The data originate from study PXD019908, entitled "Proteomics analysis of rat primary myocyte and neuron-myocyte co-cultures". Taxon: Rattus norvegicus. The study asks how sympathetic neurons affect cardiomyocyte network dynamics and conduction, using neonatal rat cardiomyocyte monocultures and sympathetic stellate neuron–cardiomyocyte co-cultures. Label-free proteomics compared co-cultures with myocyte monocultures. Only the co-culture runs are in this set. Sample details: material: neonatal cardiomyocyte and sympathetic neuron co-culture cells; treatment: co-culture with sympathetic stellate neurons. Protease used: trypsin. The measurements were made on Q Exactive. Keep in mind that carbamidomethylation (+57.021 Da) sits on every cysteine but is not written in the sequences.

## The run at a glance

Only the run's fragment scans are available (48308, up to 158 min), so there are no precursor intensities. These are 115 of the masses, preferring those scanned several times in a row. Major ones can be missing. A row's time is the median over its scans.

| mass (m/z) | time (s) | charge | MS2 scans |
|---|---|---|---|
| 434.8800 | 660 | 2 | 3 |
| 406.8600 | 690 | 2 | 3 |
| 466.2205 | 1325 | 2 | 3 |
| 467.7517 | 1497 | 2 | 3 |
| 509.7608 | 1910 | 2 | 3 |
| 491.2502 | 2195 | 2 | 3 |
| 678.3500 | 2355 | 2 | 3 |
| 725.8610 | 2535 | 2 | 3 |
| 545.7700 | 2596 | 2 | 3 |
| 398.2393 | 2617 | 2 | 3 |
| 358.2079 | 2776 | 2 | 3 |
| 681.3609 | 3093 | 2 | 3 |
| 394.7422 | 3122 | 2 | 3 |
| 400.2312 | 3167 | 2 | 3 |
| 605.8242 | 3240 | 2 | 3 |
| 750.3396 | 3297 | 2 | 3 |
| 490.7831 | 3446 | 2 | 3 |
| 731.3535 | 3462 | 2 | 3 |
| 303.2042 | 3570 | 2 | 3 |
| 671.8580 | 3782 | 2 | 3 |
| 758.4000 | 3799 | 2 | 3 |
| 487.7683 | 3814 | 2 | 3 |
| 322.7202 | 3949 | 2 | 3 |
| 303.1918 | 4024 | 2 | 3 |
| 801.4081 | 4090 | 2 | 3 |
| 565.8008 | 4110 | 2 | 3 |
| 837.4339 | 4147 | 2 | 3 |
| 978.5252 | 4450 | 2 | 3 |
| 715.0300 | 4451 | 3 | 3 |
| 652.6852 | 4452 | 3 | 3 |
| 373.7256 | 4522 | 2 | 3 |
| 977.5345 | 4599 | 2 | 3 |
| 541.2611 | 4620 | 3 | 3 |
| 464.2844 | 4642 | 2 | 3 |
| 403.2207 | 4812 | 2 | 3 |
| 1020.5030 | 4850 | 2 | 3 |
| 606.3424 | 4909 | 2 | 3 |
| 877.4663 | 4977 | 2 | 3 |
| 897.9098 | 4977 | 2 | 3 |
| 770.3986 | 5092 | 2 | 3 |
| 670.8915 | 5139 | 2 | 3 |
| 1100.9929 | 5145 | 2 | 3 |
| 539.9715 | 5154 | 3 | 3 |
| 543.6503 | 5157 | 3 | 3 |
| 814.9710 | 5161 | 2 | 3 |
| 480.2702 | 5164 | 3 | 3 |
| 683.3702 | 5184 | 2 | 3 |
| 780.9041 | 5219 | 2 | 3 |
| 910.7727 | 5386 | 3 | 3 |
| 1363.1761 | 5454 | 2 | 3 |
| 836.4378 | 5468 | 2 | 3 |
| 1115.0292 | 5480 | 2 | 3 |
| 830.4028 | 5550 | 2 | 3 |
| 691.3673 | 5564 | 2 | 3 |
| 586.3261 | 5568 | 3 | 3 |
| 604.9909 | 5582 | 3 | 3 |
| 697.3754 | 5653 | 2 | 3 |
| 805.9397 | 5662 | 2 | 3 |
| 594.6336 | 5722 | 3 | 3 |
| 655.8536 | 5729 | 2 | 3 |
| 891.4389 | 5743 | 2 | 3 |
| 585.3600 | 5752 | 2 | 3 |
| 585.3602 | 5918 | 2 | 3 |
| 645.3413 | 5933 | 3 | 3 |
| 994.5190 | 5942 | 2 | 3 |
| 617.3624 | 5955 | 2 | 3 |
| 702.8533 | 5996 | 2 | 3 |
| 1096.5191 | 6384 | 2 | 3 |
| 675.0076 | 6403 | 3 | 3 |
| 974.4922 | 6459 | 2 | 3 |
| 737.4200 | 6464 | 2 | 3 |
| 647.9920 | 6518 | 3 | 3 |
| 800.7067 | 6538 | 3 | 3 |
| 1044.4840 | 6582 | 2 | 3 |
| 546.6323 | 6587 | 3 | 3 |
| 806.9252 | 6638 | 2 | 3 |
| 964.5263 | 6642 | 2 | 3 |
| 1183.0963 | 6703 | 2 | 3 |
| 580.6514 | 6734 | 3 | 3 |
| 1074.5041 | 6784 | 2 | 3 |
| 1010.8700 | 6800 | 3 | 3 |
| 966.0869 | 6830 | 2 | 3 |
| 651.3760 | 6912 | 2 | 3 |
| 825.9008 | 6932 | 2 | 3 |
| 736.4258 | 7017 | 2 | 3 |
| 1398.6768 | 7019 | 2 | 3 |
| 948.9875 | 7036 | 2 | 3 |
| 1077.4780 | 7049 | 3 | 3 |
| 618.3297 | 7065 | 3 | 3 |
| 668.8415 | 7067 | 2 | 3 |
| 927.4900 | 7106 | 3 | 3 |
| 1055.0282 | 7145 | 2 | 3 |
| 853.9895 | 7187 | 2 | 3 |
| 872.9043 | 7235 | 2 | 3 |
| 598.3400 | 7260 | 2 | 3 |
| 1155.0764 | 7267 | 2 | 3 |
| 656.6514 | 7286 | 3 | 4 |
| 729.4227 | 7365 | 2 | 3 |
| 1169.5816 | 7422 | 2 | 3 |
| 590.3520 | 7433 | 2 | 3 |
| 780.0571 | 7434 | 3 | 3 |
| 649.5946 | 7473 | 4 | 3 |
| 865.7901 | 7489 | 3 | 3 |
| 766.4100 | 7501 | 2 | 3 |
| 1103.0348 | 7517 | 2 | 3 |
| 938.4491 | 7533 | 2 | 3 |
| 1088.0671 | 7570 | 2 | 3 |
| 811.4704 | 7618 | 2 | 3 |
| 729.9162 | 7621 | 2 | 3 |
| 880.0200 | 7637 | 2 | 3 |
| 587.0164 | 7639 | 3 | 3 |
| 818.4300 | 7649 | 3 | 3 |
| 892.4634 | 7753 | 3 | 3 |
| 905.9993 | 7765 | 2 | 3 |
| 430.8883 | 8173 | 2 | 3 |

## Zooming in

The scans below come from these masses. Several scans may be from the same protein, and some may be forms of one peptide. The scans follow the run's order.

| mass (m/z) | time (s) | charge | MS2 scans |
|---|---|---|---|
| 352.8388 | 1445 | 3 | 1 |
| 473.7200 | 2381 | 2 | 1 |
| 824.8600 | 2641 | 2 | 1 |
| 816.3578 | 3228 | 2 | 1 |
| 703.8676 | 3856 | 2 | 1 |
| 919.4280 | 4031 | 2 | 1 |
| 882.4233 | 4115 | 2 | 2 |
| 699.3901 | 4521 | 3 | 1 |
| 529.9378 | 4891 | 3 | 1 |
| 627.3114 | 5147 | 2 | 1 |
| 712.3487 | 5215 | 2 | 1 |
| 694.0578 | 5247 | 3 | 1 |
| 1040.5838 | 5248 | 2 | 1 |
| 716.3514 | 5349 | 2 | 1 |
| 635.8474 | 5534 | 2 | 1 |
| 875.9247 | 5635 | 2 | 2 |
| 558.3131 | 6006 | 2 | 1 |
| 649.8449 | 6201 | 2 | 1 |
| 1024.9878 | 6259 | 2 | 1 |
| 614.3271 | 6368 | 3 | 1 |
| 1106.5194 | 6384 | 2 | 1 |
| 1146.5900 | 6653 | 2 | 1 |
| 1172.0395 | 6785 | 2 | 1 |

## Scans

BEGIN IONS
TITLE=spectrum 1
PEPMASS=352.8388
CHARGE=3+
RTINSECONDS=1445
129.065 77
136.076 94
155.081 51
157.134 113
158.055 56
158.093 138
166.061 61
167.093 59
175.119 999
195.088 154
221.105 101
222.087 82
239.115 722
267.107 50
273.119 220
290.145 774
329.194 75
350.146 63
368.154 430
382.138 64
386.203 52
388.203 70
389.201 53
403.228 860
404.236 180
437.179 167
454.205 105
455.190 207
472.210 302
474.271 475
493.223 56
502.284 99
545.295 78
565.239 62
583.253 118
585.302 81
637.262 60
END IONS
Peak assignments:
ion	m/z
y1	175.119
y2	290.145
y3	403.228
y4	474.271
b2	239.115
b3	368.154
b4	455.190
b5	583.253
y1-NH3	158.093
y2-NH3	273.119
y3-NH3	386.203
y5-NH3	585.302
b2-H2O	221.105
b3-H2O	350.146
b4-H2O	437.179
b5-H2O	565.239
b6-NH3	637.262
Peptide call: THESQALDR (prob. 99%)
Source protein: Prostacyclin synthase (Ptgis, Q62969)

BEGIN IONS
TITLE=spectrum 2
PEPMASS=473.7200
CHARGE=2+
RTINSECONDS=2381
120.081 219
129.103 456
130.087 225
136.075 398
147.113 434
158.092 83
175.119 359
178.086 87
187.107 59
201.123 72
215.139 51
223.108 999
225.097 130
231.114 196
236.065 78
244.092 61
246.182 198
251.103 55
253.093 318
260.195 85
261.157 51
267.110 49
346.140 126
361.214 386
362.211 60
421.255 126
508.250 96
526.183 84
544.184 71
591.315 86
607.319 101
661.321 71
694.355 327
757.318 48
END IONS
Peak assignments:
ion	m/z
y1	175.119
y3	421.255
y5	607.319
y6	694.355
b2	253.093
b5	526.183
y1-NH3	158.092
a2	225.097
imm F	120.081
Peptide call: DHSADVFR (prob. 98%)
Source protein: Prostacyclin synthase (Ptgis, Q62969)

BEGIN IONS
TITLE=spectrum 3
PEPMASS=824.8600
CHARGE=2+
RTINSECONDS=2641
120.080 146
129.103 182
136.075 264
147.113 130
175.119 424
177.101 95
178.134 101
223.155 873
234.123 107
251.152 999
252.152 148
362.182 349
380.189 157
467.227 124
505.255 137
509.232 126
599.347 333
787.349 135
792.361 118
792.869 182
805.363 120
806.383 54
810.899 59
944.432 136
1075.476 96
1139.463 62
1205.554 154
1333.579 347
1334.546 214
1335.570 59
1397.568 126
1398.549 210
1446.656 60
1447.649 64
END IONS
Peak assignments:
ion	m/z
y1	175.119
y4	505.255
y10	1139.463
y12	1397.568
b2	251.152
b3	380.189
b4	509.232
y10-CH4SO	1075.476
y13-CH4SO	1446.656
b3-H2O	362.182
a2	223.155
precursor-CH4SO²⁺	792.361
precursor-CH4SO²⁺ M+1	792.869
y13-CH4SO M+1	1447.649
Peptide call: HLEEM(+15.99)GVSEDMQAR picked at isotope +1 (prob. 75%)
Source protein: Prostacyclin synthase (Ptgis, Q62969), if the peptide is right

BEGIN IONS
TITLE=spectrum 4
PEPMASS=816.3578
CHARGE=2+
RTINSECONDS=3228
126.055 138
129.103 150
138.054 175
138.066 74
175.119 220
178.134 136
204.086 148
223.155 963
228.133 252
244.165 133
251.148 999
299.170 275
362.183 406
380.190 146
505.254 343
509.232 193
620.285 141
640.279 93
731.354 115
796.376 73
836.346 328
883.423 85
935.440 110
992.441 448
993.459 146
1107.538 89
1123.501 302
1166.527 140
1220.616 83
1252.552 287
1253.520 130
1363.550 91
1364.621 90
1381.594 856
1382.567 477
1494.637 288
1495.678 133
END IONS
Peak assignments:
ion	m/z
y1	175.119
y4	505.254
y5	620.285
y7	836.346
y8	935.440
y9	992.441
y10	1123.501
y11	1252.552
y12	1381.594
y13	1494.637
b2	251.148
b3	380.190
b4	509.232
b5	640.279
b7	796.376
y12-H2O	1363.550
b3-H2O	362.183
a2	223.155
Peptide call: HLEEMGVSEDMQAR (prob. 99%)
Source protein: Prostacyclin synthase (Ptgis, Q62969)

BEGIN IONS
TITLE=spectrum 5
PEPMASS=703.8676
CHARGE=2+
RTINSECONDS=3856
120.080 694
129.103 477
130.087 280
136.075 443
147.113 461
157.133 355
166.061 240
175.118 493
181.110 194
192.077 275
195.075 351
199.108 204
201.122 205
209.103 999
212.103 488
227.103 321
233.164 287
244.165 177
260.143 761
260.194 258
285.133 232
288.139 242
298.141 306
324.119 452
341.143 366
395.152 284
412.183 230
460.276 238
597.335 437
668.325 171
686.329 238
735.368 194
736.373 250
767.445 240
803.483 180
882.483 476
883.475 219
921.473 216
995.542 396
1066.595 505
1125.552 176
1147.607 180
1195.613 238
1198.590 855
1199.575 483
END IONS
Peak assignments:
ion	m/z
y1	147.113
y2	260.194
y4	460.276
y5	597.335
y7	767.445
y8	882.483
y9	995.542
y10	1066.595
y11	1195.613
b2	212.103
b3	341.143
b4	412.183
y1-H2O	129.103
y1-NH3	130.087
b2-NH3	195.075
b3-NH3	324.119
b4-NH3	395.152
int. PEA	298.141
Peptide call: NPEALDAVHAELK (prob. 99%)
Source protein: Prostacyclin synthase (Ptgis, Q62969)

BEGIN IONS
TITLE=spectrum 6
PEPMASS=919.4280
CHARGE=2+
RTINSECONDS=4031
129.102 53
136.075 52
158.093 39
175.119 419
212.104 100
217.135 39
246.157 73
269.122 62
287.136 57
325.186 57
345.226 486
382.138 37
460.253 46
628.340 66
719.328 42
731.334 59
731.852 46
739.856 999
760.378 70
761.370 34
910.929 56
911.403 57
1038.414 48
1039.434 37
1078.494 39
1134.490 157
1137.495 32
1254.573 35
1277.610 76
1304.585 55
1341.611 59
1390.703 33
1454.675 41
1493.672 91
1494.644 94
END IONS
Peak assignments:
ion	m/z
y1	175.119
y2	246.157
y3	345.226
y4	460.253
y6	760.378
y7	911.403
y13²⁺	739.856
b10	1078.494
y1-NH3	158.093
y10-NH3	1137.495
a2	217.135
int. PN	212.104
int. PNI	325.186
imm Y	136.075
Peptide call: IMDPNIVGSEHYDVAR with a sodium ion in place of a proton (+21.982 Da); the site is not settled (prob. 40%)
Source protein: ATP synthase F(1) complex catalytic subunit beta, mitochondrial (Atp5f1b, P10719), if the peptide is right

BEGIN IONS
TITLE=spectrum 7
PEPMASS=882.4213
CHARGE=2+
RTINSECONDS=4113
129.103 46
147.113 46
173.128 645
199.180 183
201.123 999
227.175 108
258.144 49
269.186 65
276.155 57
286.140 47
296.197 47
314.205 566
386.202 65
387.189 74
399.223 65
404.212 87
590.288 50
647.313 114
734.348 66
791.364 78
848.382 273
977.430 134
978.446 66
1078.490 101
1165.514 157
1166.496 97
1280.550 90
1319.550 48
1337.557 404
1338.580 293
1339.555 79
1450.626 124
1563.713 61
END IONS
Peak assignments:
ion	m/z
y1	147.113
y2	276.155
y3	404.212
y4	590.288
y5	647.313
y6	734.348
y7	791.364
y8	848.382
y9	977.430
y10	1078.490
y11	1165.514
y12	1280.550
y13	1337.557
y14	1450.626
y15	1563.713
b2	201.123
b3	314.205
y1-H2O	129.103
y2-H2O	258.144
y3-H2O	386.202
y3-NH3	387.189
y13-H2O	1319.550
b3-H2O	296.197
a2	173.128
int. LL-CO	199.180
int. LL	227.175
int. LGD	286.140
int. LLGD	399.223
Peptide call: TVLLGDSTEGGSGWQEK (prob. 99%)
Source protein: Prostacyclin synthase (Ptgis, Q62969)

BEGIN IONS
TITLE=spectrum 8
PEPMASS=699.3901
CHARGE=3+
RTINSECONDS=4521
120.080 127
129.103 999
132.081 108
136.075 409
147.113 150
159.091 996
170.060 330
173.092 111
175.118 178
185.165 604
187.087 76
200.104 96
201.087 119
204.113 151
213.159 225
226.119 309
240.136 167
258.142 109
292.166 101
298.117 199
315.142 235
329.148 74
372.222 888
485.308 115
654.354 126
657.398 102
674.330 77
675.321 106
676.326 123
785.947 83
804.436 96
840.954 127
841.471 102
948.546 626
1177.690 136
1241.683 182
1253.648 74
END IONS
Peak assignments:
ion	m/z
y1	147.113
y3	372.222
y4	485.308
y6	657.398
y7	804.436
y11	1241.683
b2	213.159
y1-H2O	129.103
y2-NH3	258.142
y11-CH4SO	1177.690
y15-NH3²⁺	840.954
a2	185.165
int. TA	173.092
int. QA	200.104
int. AE	201.087
int. PQ	226.119
int. WQ	315.142
int. QAE	329.148
imm W	159.091
Peptide call: IVWQAEKPVLQM(+15.99)TALPQK (prob. 90%)
Source protein: Prostacyclin synthase (Ptgis, Q62969)

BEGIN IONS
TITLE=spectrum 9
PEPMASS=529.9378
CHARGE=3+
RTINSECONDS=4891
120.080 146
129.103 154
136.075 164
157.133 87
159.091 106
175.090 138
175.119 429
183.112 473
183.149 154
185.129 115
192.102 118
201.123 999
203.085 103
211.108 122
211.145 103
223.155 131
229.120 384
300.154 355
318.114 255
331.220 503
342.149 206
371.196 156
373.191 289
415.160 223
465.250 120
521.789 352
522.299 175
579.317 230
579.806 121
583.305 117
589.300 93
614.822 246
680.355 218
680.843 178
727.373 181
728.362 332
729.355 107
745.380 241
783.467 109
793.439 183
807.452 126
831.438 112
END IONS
Peak assignments:
ion	m/z
y1	175.119
y2	331.220
y6	745.380
y6²⁺	373.191
y8²⁺	465.250
y9²⁺	521.789
y10²⁺	579.317
y11²⁺	614.822
y12²⁺	680.355
b2	229.120
y6-H2O	727.373
y6-NH3	728.362
b2-H2O	211.108
b3-H2O	342.149
a2	201.123
int. LA-CO	157.133
int. MA-CO	175.090
int. LP-CO	183.149
int. LA	185.129
int. MA	203.085
int. LP	211.145
int. ADL	300.154
int. MAD	318.114
Peptide call: EVMADLALPMADRR (prob. 99%)
Source protein: Prostacyclin synthase (Ptgis, Q62969)

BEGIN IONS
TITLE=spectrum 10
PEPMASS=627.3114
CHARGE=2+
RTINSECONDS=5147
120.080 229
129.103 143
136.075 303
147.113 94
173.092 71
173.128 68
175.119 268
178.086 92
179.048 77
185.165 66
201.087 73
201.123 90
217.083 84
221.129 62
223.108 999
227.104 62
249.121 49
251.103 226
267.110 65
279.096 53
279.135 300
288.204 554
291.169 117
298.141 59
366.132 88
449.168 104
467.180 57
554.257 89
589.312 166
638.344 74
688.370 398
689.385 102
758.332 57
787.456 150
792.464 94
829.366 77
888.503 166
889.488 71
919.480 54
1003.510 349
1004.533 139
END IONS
Peak assignments:
ion	m/z
y1	175.119
y2	288.204
y4	589.312
y5	688.370
y6	787.456
y7	888.503
y8	1003.510
b2	251.103
b3	366.132
b4	467.180
b4-H2O	449.168
a2	223.108
int. TV-CO	173.128
int. TV	201.123
int. DT	217.083
imm Y	136.075
Peptide call: SYDTVVWDLR (prob. 99%)
Source protein: Prostacyclin synthase (Ptgis, Q62969)

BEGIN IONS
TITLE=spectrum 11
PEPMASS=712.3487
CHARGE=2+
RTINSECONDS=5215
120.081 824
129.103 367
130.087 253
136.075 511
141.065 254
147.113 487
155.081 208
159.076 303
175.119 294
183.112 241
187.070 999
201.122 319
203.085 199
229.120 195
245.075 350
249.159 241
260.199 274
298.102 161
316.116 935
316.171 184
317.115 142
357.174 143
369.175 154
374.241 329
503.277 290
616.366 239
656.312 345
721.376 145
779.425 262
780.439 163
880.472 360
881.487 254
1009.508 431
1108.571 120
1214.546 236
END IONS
Peak assignments:
ion	m/z
y1	147.113
y2	260.199
y3	374.241
y4	503.277
y5	616.366
y6	779.425
y7	880.472
y8	1009.508
y9	1108.571
b2	187.070
b3	316.116
y1-H2O	129.103
y1-NH3	130.087
b3-H2O	298.102
a2	159.076
int. DE	245.075
int. LEN	357.174
imm Y	136.075
Peptide call: ADEVETYLENLK (prob. 99%)
Source protein: Transmembrane protein 87A (Predicted) (Tmem87a, A6HPI7)

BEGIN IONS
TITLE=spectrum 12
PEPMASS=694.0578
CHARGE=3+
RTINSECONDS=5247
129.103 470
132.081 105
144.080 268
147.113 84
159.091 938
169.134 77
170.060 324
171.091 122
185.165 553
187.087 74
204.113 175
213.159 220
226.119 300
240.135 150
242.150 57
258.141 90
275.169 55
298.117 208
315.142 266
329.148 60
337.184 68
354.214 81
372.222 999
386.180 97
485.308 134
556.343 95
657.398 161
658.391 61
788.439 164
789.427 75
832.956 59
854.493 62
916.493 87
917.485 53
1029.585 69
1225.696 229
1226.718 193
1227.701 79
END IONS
Against scan 8, the neutral mass is about 16.00 Da lighter. Shared peaks include that scan's b2, y1, y3, y4 and y6. Shifted by that mass: scan 8's y7 to 788.439, y11 to 1225.696.
Peak assignments:
ion	m/z
y1	147.113
y2	275.169
y3	372.222
y4	485.308
y5	556.343
y6	657.398
y7	788.439
y8	916.493
y9	1029.585
y11	1225.696
b2	213.159
y1-H2O	129.103
y2-NH3	258.141
y3-H2O	354.214
y15-NH3²⁺	832.956
b14-H2O²⁺	789.427
a2	185.165
int. PQ	226.119
int. LQ	242.150
int. WQ	315.142
int. QAE	329.148
int. WQA	386.180
imm W	159.091
Peptide call: IVWQAEKPVLQMTALPQK (prob. 99%)
Source protein: Prostacyclin synthase (Ptgis, Q62969)

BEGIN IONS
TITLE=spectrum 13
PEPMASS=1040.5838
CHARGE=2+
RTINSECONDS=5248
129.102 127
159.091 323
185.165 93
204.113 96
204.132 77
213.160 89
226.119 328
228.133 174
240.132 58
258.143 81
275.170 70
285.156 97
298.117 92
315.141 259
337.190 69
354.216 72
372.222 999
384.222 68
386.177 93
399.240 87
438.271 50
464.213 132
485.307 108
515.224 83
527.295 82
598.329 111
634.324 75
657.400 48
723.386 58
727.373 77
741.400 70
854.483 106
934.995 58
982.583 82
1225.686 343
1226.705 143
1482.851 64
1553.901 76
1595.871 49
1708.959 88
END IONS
Same neutral mass as scan 12, at another charge and at about the same time. Shared peaks include scan 12's b2, y2, y3, y4, y6 and y11.
Peak assignments:
ion	m/z
y2	275.170
y3	372.222
y4	485.307
y6	657.400
y11	1225.686
y13	1482.851
y14	1553.901
b2	213.160
b3	399.240
b4	527.295
b5	598.329
b6	727.373
b14	1595.871
b15	1708.959
y1-H2O	129.102
y2-NH3	258.143
y3-H2O	354.216
a2	185.165
int. PQ	226.119
int. PVLQ	438.271
int. WQAE	515.224
imm W	159.091
Peptide call: IVWQAEKPVLQMTALPQK (prob. 99%)
Source protein: Prostacyclin synthase (Ptgis, Q62969)
Likely interfering peptide: GAVVGIDLGTTNSCVAVMEGK/2 at m/z 1039.51, with y2 204.132, b3 228.133, b5 384.222, y4 464.213, y6 634.324

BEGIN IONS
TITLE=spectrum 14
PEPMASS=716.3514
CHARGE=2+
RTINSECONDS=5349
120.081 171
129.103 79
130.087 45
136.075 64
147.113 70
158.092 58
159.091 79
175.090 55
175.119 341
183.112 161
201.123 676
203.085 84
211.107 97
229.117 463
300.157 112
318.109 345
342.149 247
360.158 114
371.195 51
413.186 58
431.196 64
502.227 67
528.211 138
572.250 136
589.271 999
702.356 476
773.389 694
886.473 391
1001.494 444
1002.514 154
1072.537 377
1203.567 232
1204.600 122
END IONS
Compared with scan 9, the neutral mass is about 156.10 Da lighter. Shared peaks include that scan's b2 and y1. Moved by the same mass: that scan's y6 to 589.271 (y5 here).
Peak assignments:
ion	m/z
y1	175.119
y5	589.271
y6	702.356
y7	773.389
y8	886.473
y9	1001.494
y10	1072.537
y11	1203.567
b2	229.117
b3	360.158
b4	431.196
y1-NH3	158.092
y5-NH3	572.250
b2-H2O	211.107
b3-H2O	342.149
b4-H2O	413.186
b5-H2O	528.211
a2	201.123
int. MA-CO	175.090
int. MA	203.085
int. MAD	318.109
Peptide call: EVMADLALPMADR (prob. 99%)
Source protein: Prostacyclin synthase (Ptgis, Q62969)

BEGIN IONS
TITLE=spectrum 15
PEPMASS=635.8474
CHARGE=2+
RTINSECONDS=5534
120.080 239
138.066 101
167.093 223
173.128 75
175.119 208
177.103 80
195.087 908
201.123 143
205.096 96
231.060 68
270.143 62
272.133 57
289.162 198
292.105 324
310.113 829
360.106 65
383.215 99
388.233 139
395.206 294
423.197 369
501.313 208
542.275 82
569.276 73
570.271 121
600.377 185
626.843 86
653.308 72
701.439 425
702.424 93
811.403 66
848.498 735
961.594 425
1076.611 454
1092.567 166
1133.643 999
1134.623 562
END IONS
Peak assignments:
ion	m/z
y1	175.119
y3	289.162
y4	388.233
y5	501.313
y6	600.377
y7	701.439
y8	848.498
y9	961.594
y10	1076.611
y11	1133.643
b2	195.087
b3	310.113
b4	423.197
b5	570.271
y3-NH3	272.133
b3-H2O	292.105
b6-H2O	653.308
a2	167.093
a4	395.206
a5	542.275
precursor-H2O²⁺	626.843
int. TV-CO	173.128
int. TV	201.123
imm F	120.080
Peptide call: HGDIFTVLVGGR (prob. 99%)
Source protein: Prostacyclin synthase (Ptgis, Q62969)

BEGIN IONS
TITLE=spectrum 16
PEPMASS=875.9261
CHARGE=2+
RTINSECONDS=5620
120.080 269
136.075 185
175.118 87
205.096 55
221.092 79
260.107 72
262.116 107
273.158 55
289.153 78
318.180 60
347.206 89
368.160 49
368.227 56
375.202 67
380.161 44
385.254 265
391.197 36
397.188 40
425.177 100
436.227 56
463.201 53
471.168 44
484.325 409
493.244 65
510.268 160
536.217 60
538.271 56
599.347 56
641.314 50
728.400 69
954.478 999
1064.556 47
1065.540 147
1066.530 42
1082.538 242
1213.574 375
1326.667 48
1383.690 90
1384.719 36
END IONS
Peak assignments:
ion	m/z
y1	175.118
y3	385.254
y4	484.325
y5	599.347
y6	728.400
y8	954.478
y9	1082.538
y10	1213.574
y11	1326.667
y12	1383.690
b2	221.092
b3	368.160
b4	425.177
b5	538.271
y3-NH3	368.227
y9-H2O	1064.556
y9-NH3	1065.540
a4	397.188
a5	510.268
int. GF	205.096
int. MQ	260.107
int. GFG	262.116
int. FGL	318.180
int. GFGL	375.202
int. PEED	471.168
imm F	120.080
imm Y	136.075
Peptide call: YGFGLMQPEEDVPIR (prob. 99%)
Source protein: Prostacyclin synthase (Ptgis, Q62969)

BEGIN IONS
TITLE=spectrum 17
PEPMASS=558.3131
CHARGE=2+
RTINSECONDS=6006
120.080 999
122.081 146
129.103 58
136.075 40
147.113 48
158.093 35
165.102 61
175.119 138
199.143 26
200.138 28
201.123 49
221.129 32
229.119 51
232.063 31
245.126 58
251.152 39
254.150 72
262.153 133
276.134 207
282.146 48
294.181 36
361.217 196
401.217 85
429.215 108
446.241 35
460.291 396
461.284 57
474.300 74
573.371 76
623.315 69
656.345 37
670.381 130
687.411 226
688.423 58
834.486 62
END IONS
Peak assignments:
ion	m/z
y1	175.119
y2	262.153
y3	361.217
y4	460.291
y6	687.411
y7	834.486
b3	282.146
b4	429.215
b6	656.345
y1-NH3	158.093
y2-NH3	245.126
y6-NH3	670.381
a3	254.150
a4	401.217
int. VV	199.143
int. FQ	276.134
int. GIFQ	446.241
imm F	120.080
Peptide call: (-17.03)-QGIFQVVVSR (prob. 99%)
Source protein: Sideroflexin-3 (Sfxn3, Q9JHY2)

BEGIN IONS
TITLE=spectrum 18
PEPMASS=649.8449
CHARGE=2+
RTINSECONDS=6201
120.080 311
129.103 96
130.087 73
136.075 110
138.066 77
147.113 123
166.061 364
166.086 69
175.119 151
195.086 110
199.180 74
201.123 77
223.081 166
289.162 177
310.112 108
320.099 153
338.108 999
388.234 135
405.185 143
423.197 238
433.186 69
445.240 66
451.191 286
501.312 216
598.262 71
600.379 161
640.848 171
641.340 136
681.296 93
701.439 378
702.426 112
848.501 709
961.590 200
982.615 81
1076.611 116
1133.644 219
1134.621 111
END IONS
Compared with scan 15, this peptide measures about 28.00 Da heavier. Shared peaks include scan 15's y4, y5, y6, y7, y8, y9, y10 and y11. Shifted by that mass: scan 15's b2 to 223.081, b3 to 338.108, b4 to 451.191, b5 to 598.262.
Peak assignments:
ion	m/z
y1	175.119
y3	289.162
y4	388.234
y5	501.312
y6	600.379
y7	701.439
y8	848.501
y9	961.590
y10	1076.611
y11	1133.644
b1	166.061
b2	223.081
b3	338.108
b4	451.191
b5	598.262
b3-H2O	320.099
b4-H2O	433.186
b6-H2O	681.296
a1	138.066
a2	195.086
a3	310.112
a4	423.197
precursor-H2O²⁺	640.848
precursor-NH3²⁺	641.340
int. TV	201.123
imm F	120.080
Peptide call: (+27.99)-HGDIFTVLVGGR (prob. 90%)
Source protein: Prostacyclin synthase (Ptgis, Q62969)

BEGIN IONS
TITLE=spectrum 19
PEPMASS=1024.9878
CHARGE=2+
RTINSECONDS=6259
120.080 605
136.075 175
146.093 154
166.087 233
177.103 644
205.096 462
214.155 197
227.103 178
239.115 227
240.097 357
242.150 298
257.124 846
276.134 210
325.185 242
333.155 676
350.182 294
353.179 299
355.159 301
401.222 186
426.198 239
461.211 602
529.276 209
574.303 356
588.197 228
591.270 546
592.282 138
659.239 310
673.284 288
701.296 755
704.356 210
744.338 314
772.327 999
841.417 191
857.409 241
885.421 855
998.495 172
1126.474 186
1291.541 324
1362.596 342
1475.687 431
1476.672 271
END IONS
Peak assignments:
ion	m/z
y1	166.087
y5	591.270
y6	704.356
y7	841.417
y11	1291.541
y12	1362.596
y13	1475.687
b2	205.096
b3	333.155
b4	461.211
b5	574.303
y12-NH3²⁺	673.284
a2	177.103
int. QI-CO	214.155
int. PE	227.103
int. QI	242.150
int. QQ	257.124
int. FQ	276.134
int. PEQ	355.159
int. PEQA	426.198
imm F	120.080
imm Y	136.075
Peptide call: GFQQILAGDYDHLPEQAF (prob. 99%)
Source protein: ATP synthase F(1) complex catalytic subunit beta, mitochondrial (Atp5f1b, P10719)

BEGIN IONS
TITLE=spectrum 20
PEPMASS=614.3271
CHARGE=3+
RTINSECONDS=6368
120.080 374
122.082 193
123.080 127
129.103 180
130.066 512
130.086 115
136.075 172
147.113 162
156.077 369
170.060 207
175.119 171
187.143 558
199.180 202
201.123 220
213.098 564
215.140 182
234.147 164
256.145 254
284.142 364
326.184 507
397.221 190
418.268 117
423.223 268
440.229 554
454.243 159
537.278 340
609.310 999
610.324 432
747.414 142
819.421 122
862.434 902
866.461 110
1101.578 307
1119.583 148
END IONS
Peak assignments:
ion	m/z
y1	156.077
y2	213.098
y3	326.184
y5	609.310
y8	866.461
b4	440.229
b5	537.278
b7	747.414
b8	862.434
b11	1119.583
b11-H2O	1101.578
int. SI	201.123
int. PW-CO	256.145
int. PW	284.142
int. IPW	397.221
int. PPLD	423.223
int. PWLG	454.243
Peptide call: RPGEPPLDLGSIPWLGH (prob. 99%)
Source protein: Prostacyclin synthase (Ptgis, Q62969)

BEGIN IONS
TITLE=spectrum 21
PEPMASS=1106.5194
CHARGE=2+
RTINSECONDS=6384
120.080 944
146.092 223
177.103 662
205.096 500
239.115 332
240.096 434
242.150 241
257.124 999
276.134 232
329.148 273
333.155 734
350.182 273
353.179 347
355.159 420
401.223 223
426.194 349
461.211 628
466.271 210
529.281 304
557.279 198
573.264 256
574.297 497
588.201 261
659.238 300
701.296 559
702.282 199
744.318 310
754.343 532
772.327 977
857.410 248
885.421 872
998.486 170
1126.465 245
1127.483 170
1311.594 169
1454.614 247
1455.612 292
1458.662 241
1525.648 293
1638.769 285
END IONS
Against scan 19, this peptide measures about 163.06 Da heavier. Recurring here: scan 19's b2, b3, b4 and b5. Moved by the same mass: that scan's y1 to 329.148 (y2 here), y5 to 754.343 (y6 here), y11 to 1454.614 (y12 here), y12 to 1525.648 (y13 here).
Peak assignments:
ion	m/z
y2	329.148
y6	754.343
y12	1454.614
y13	1525.648
b2	205.096
b3	333.155
b4	461.211
b5	574.297
a2	177.103
int. LAG	242.150
int. PEQ	355.159
int. PEQA	426.194
int. PEQAF	573.264
imm F	120.080
y12 M+1	1455.612
Peptide call: GFQQILAGDYDHLPEQAFY (prob. 90%)
Source protein: ATP synthase F(1) complex catalytic subunit beta, mitochondrial (Atp5f1b, P10719)

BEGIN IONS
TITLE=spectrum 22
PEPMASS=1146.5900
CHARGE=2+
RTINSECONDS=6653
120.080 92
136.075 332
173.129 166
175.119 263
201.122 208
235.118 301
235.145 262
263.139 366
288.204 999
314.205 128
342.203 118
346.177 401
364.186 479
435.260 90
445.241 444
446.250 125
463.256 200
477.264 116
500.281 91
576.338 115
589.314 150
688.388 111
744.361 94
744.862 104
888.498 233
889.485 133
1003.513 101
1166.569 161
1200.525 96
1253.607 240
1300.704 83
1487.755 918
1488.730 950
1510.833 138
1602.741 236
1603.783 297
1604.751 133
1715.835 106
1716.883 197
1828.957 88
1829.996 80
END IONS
Peak assignments:
ion	m/z
y1	175.119
y2	288.204
y4	589.314
y5	688.388
y7	888.498
y8	1003.513
y9	1166.569
y10	1253.607
y12	1487.755
y12²⁺	744.361
y13	1602.741
y14	1715.835
y15	1828.957
b2	263.139
b3	364.186
b4	463.256
b5	576.338
b14	1603.783
b3-H2O	346.177
b4-H2O	445.241
a2	235.145
a4	435.260
int. VT-CO	173.129
int. VT	201.122
int. PH	235.118
int. TVL	314.205
int. LLD	342.203
imm Y	136.075
y12²⁺ M+1	744.862
Peptide call: YVTVLLDPHSYDTVVWDLR picked at isotope +1 (prob. 99%)
Source protein: Prostacyclin synthase (Ptgis, Q62969)

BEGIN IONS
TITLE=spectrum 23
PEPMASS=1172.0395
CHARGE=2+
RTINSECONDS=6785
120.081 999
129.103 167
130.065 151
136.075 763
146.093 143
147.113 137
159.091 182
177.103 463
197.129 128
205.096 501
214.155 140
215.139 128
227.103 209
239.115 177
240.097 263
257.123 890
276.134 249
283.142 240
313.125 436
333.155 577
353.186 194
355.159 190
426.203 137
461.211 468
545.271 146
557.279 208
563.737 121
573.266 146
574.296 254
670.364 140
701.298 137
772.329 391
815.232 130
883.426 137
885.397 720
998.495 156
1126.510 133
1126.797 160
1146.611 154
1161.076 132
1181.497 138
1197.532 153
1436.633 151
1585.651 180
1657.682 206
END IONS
Compared with scan 21, the neutral mass is about 131.04 Da heavier. Recurring here: scan 21's b2, b3, b4 and b5. Shifted by that mass: scan 21's y12 to 1585.651 (y13 here).
Peak assignments:
ion	m/z
y2	313.125
y13	1585.651
b2	205.096
b3	333.155
b4	461.211
b5	574.296
b5-NH3	557.279
b6-NH3	670.364
a2	177.103
int. PE	227.103
int. QQ	257.123
int. FQ	276.134
int. PEQ	355.159
int. PEQAF	573.266
imm F	120.081
imm Y	136.075
Peptide call: GFQQILAGDYDHLPEQAFYM (prob. 90%)
Source protein: ATP synthase F(1) complex catalytic subunit beta, mitochondrial (Atp5f1b, P10719)

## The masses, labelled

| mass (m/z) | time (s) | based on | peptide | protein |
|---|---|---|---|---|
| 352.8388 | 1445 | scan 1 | THESQALDR | Ptgis |
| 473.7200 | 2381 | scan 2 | DHSADVFR | Ptgis |
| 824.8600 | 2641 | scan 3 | HLEEM(+15.99)GVSEDMQAR picked at isotope +1 (uncertain) | Ptgis, if the peptide is right |
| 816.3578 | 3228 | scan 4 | HLEEMGVSEDMQAR | Ptgis |
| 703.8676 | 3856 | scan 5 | NPEALDAVHAELK | Ptgis |
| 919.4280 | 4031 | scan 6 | IMDPNIVGSEHYDVAR and a sodium ion in place of a proton (+21.982 Da), position not fixed by the fragments (only a guess) | Atp5f1b, if the peptide is right |
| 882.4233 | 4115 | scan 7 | TVLLGDSTEGGSGWQEK | Ptgis |
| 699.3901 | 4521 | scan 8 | IVWQAEKPVLQM(+15.99)TALPQK | Ptgis |
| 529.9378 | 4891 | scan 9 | EVMADLALPMADRR | Ptgis |
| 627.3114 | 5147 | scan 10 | SYDTVVWDLR | Ptgis |
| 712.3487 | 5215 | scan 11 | ADEVETYLENLK | Tmem87a |
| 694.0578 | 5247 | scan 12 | IVWQAEKPVLQMTALPQK | Ptgis |
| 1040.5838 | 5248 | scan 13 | IVWQAEKPVLQMTALPQK | Ptgis |
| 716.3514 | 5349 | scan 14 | EVMADLALPMADR | Ptgis |
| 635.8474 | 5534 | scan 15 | HGDIFTVLVGGR | Ptgis |
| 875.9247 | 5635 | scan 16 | YGFGLMQPEEDVPIR | Ptgis |
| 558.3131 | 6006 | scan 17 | (-17.03)-QGIFQVVVSR | Sfxn3 |
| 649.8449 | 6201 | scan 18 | (+27.99)-HGDIFTVLVGGR | Ptgis |
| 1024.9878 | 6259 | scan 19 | GFQQILAGDYDHLPEQAF | Atp5f1b |
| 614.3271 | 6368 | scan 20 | RPGEPPLDLGSIPWLGH | Ptgis |
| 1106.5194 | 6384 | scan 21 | GFQQILAGDYDHLPEQAFY | Atp5f1b |
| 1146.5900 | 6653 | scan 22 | YVTVLLDPHSYDTVVWDLR picked at isotope +1 | Ptgis |
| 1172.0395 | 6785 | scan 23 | GFQQILAGDYDHLPEQAFYM | Atp5f1b |

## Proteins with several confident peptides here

- Scans 1, 2, 4, 5, 7, 8, 9, 10, 12, 13, 14, 15, 16, 18, 20 and 22: 13 peptides of Prostacyclin synthase (Ptgis, Q62969). These scans cover residues 27-43, 62-92, 147-163, 190-206, 263-276, 303-315, 317-334, 361-374 and 482-496 of its 501 residues. Scan 3 may belong here too.
- Scans 19, 21 and 23: 3 peptides of ATP synthase F(1) complex catalytic subunit beta, mitochondrial (Atp5f1b, P10719). These scans cover residues 490-509 of its 529 residues. Scan 6 may belong here too.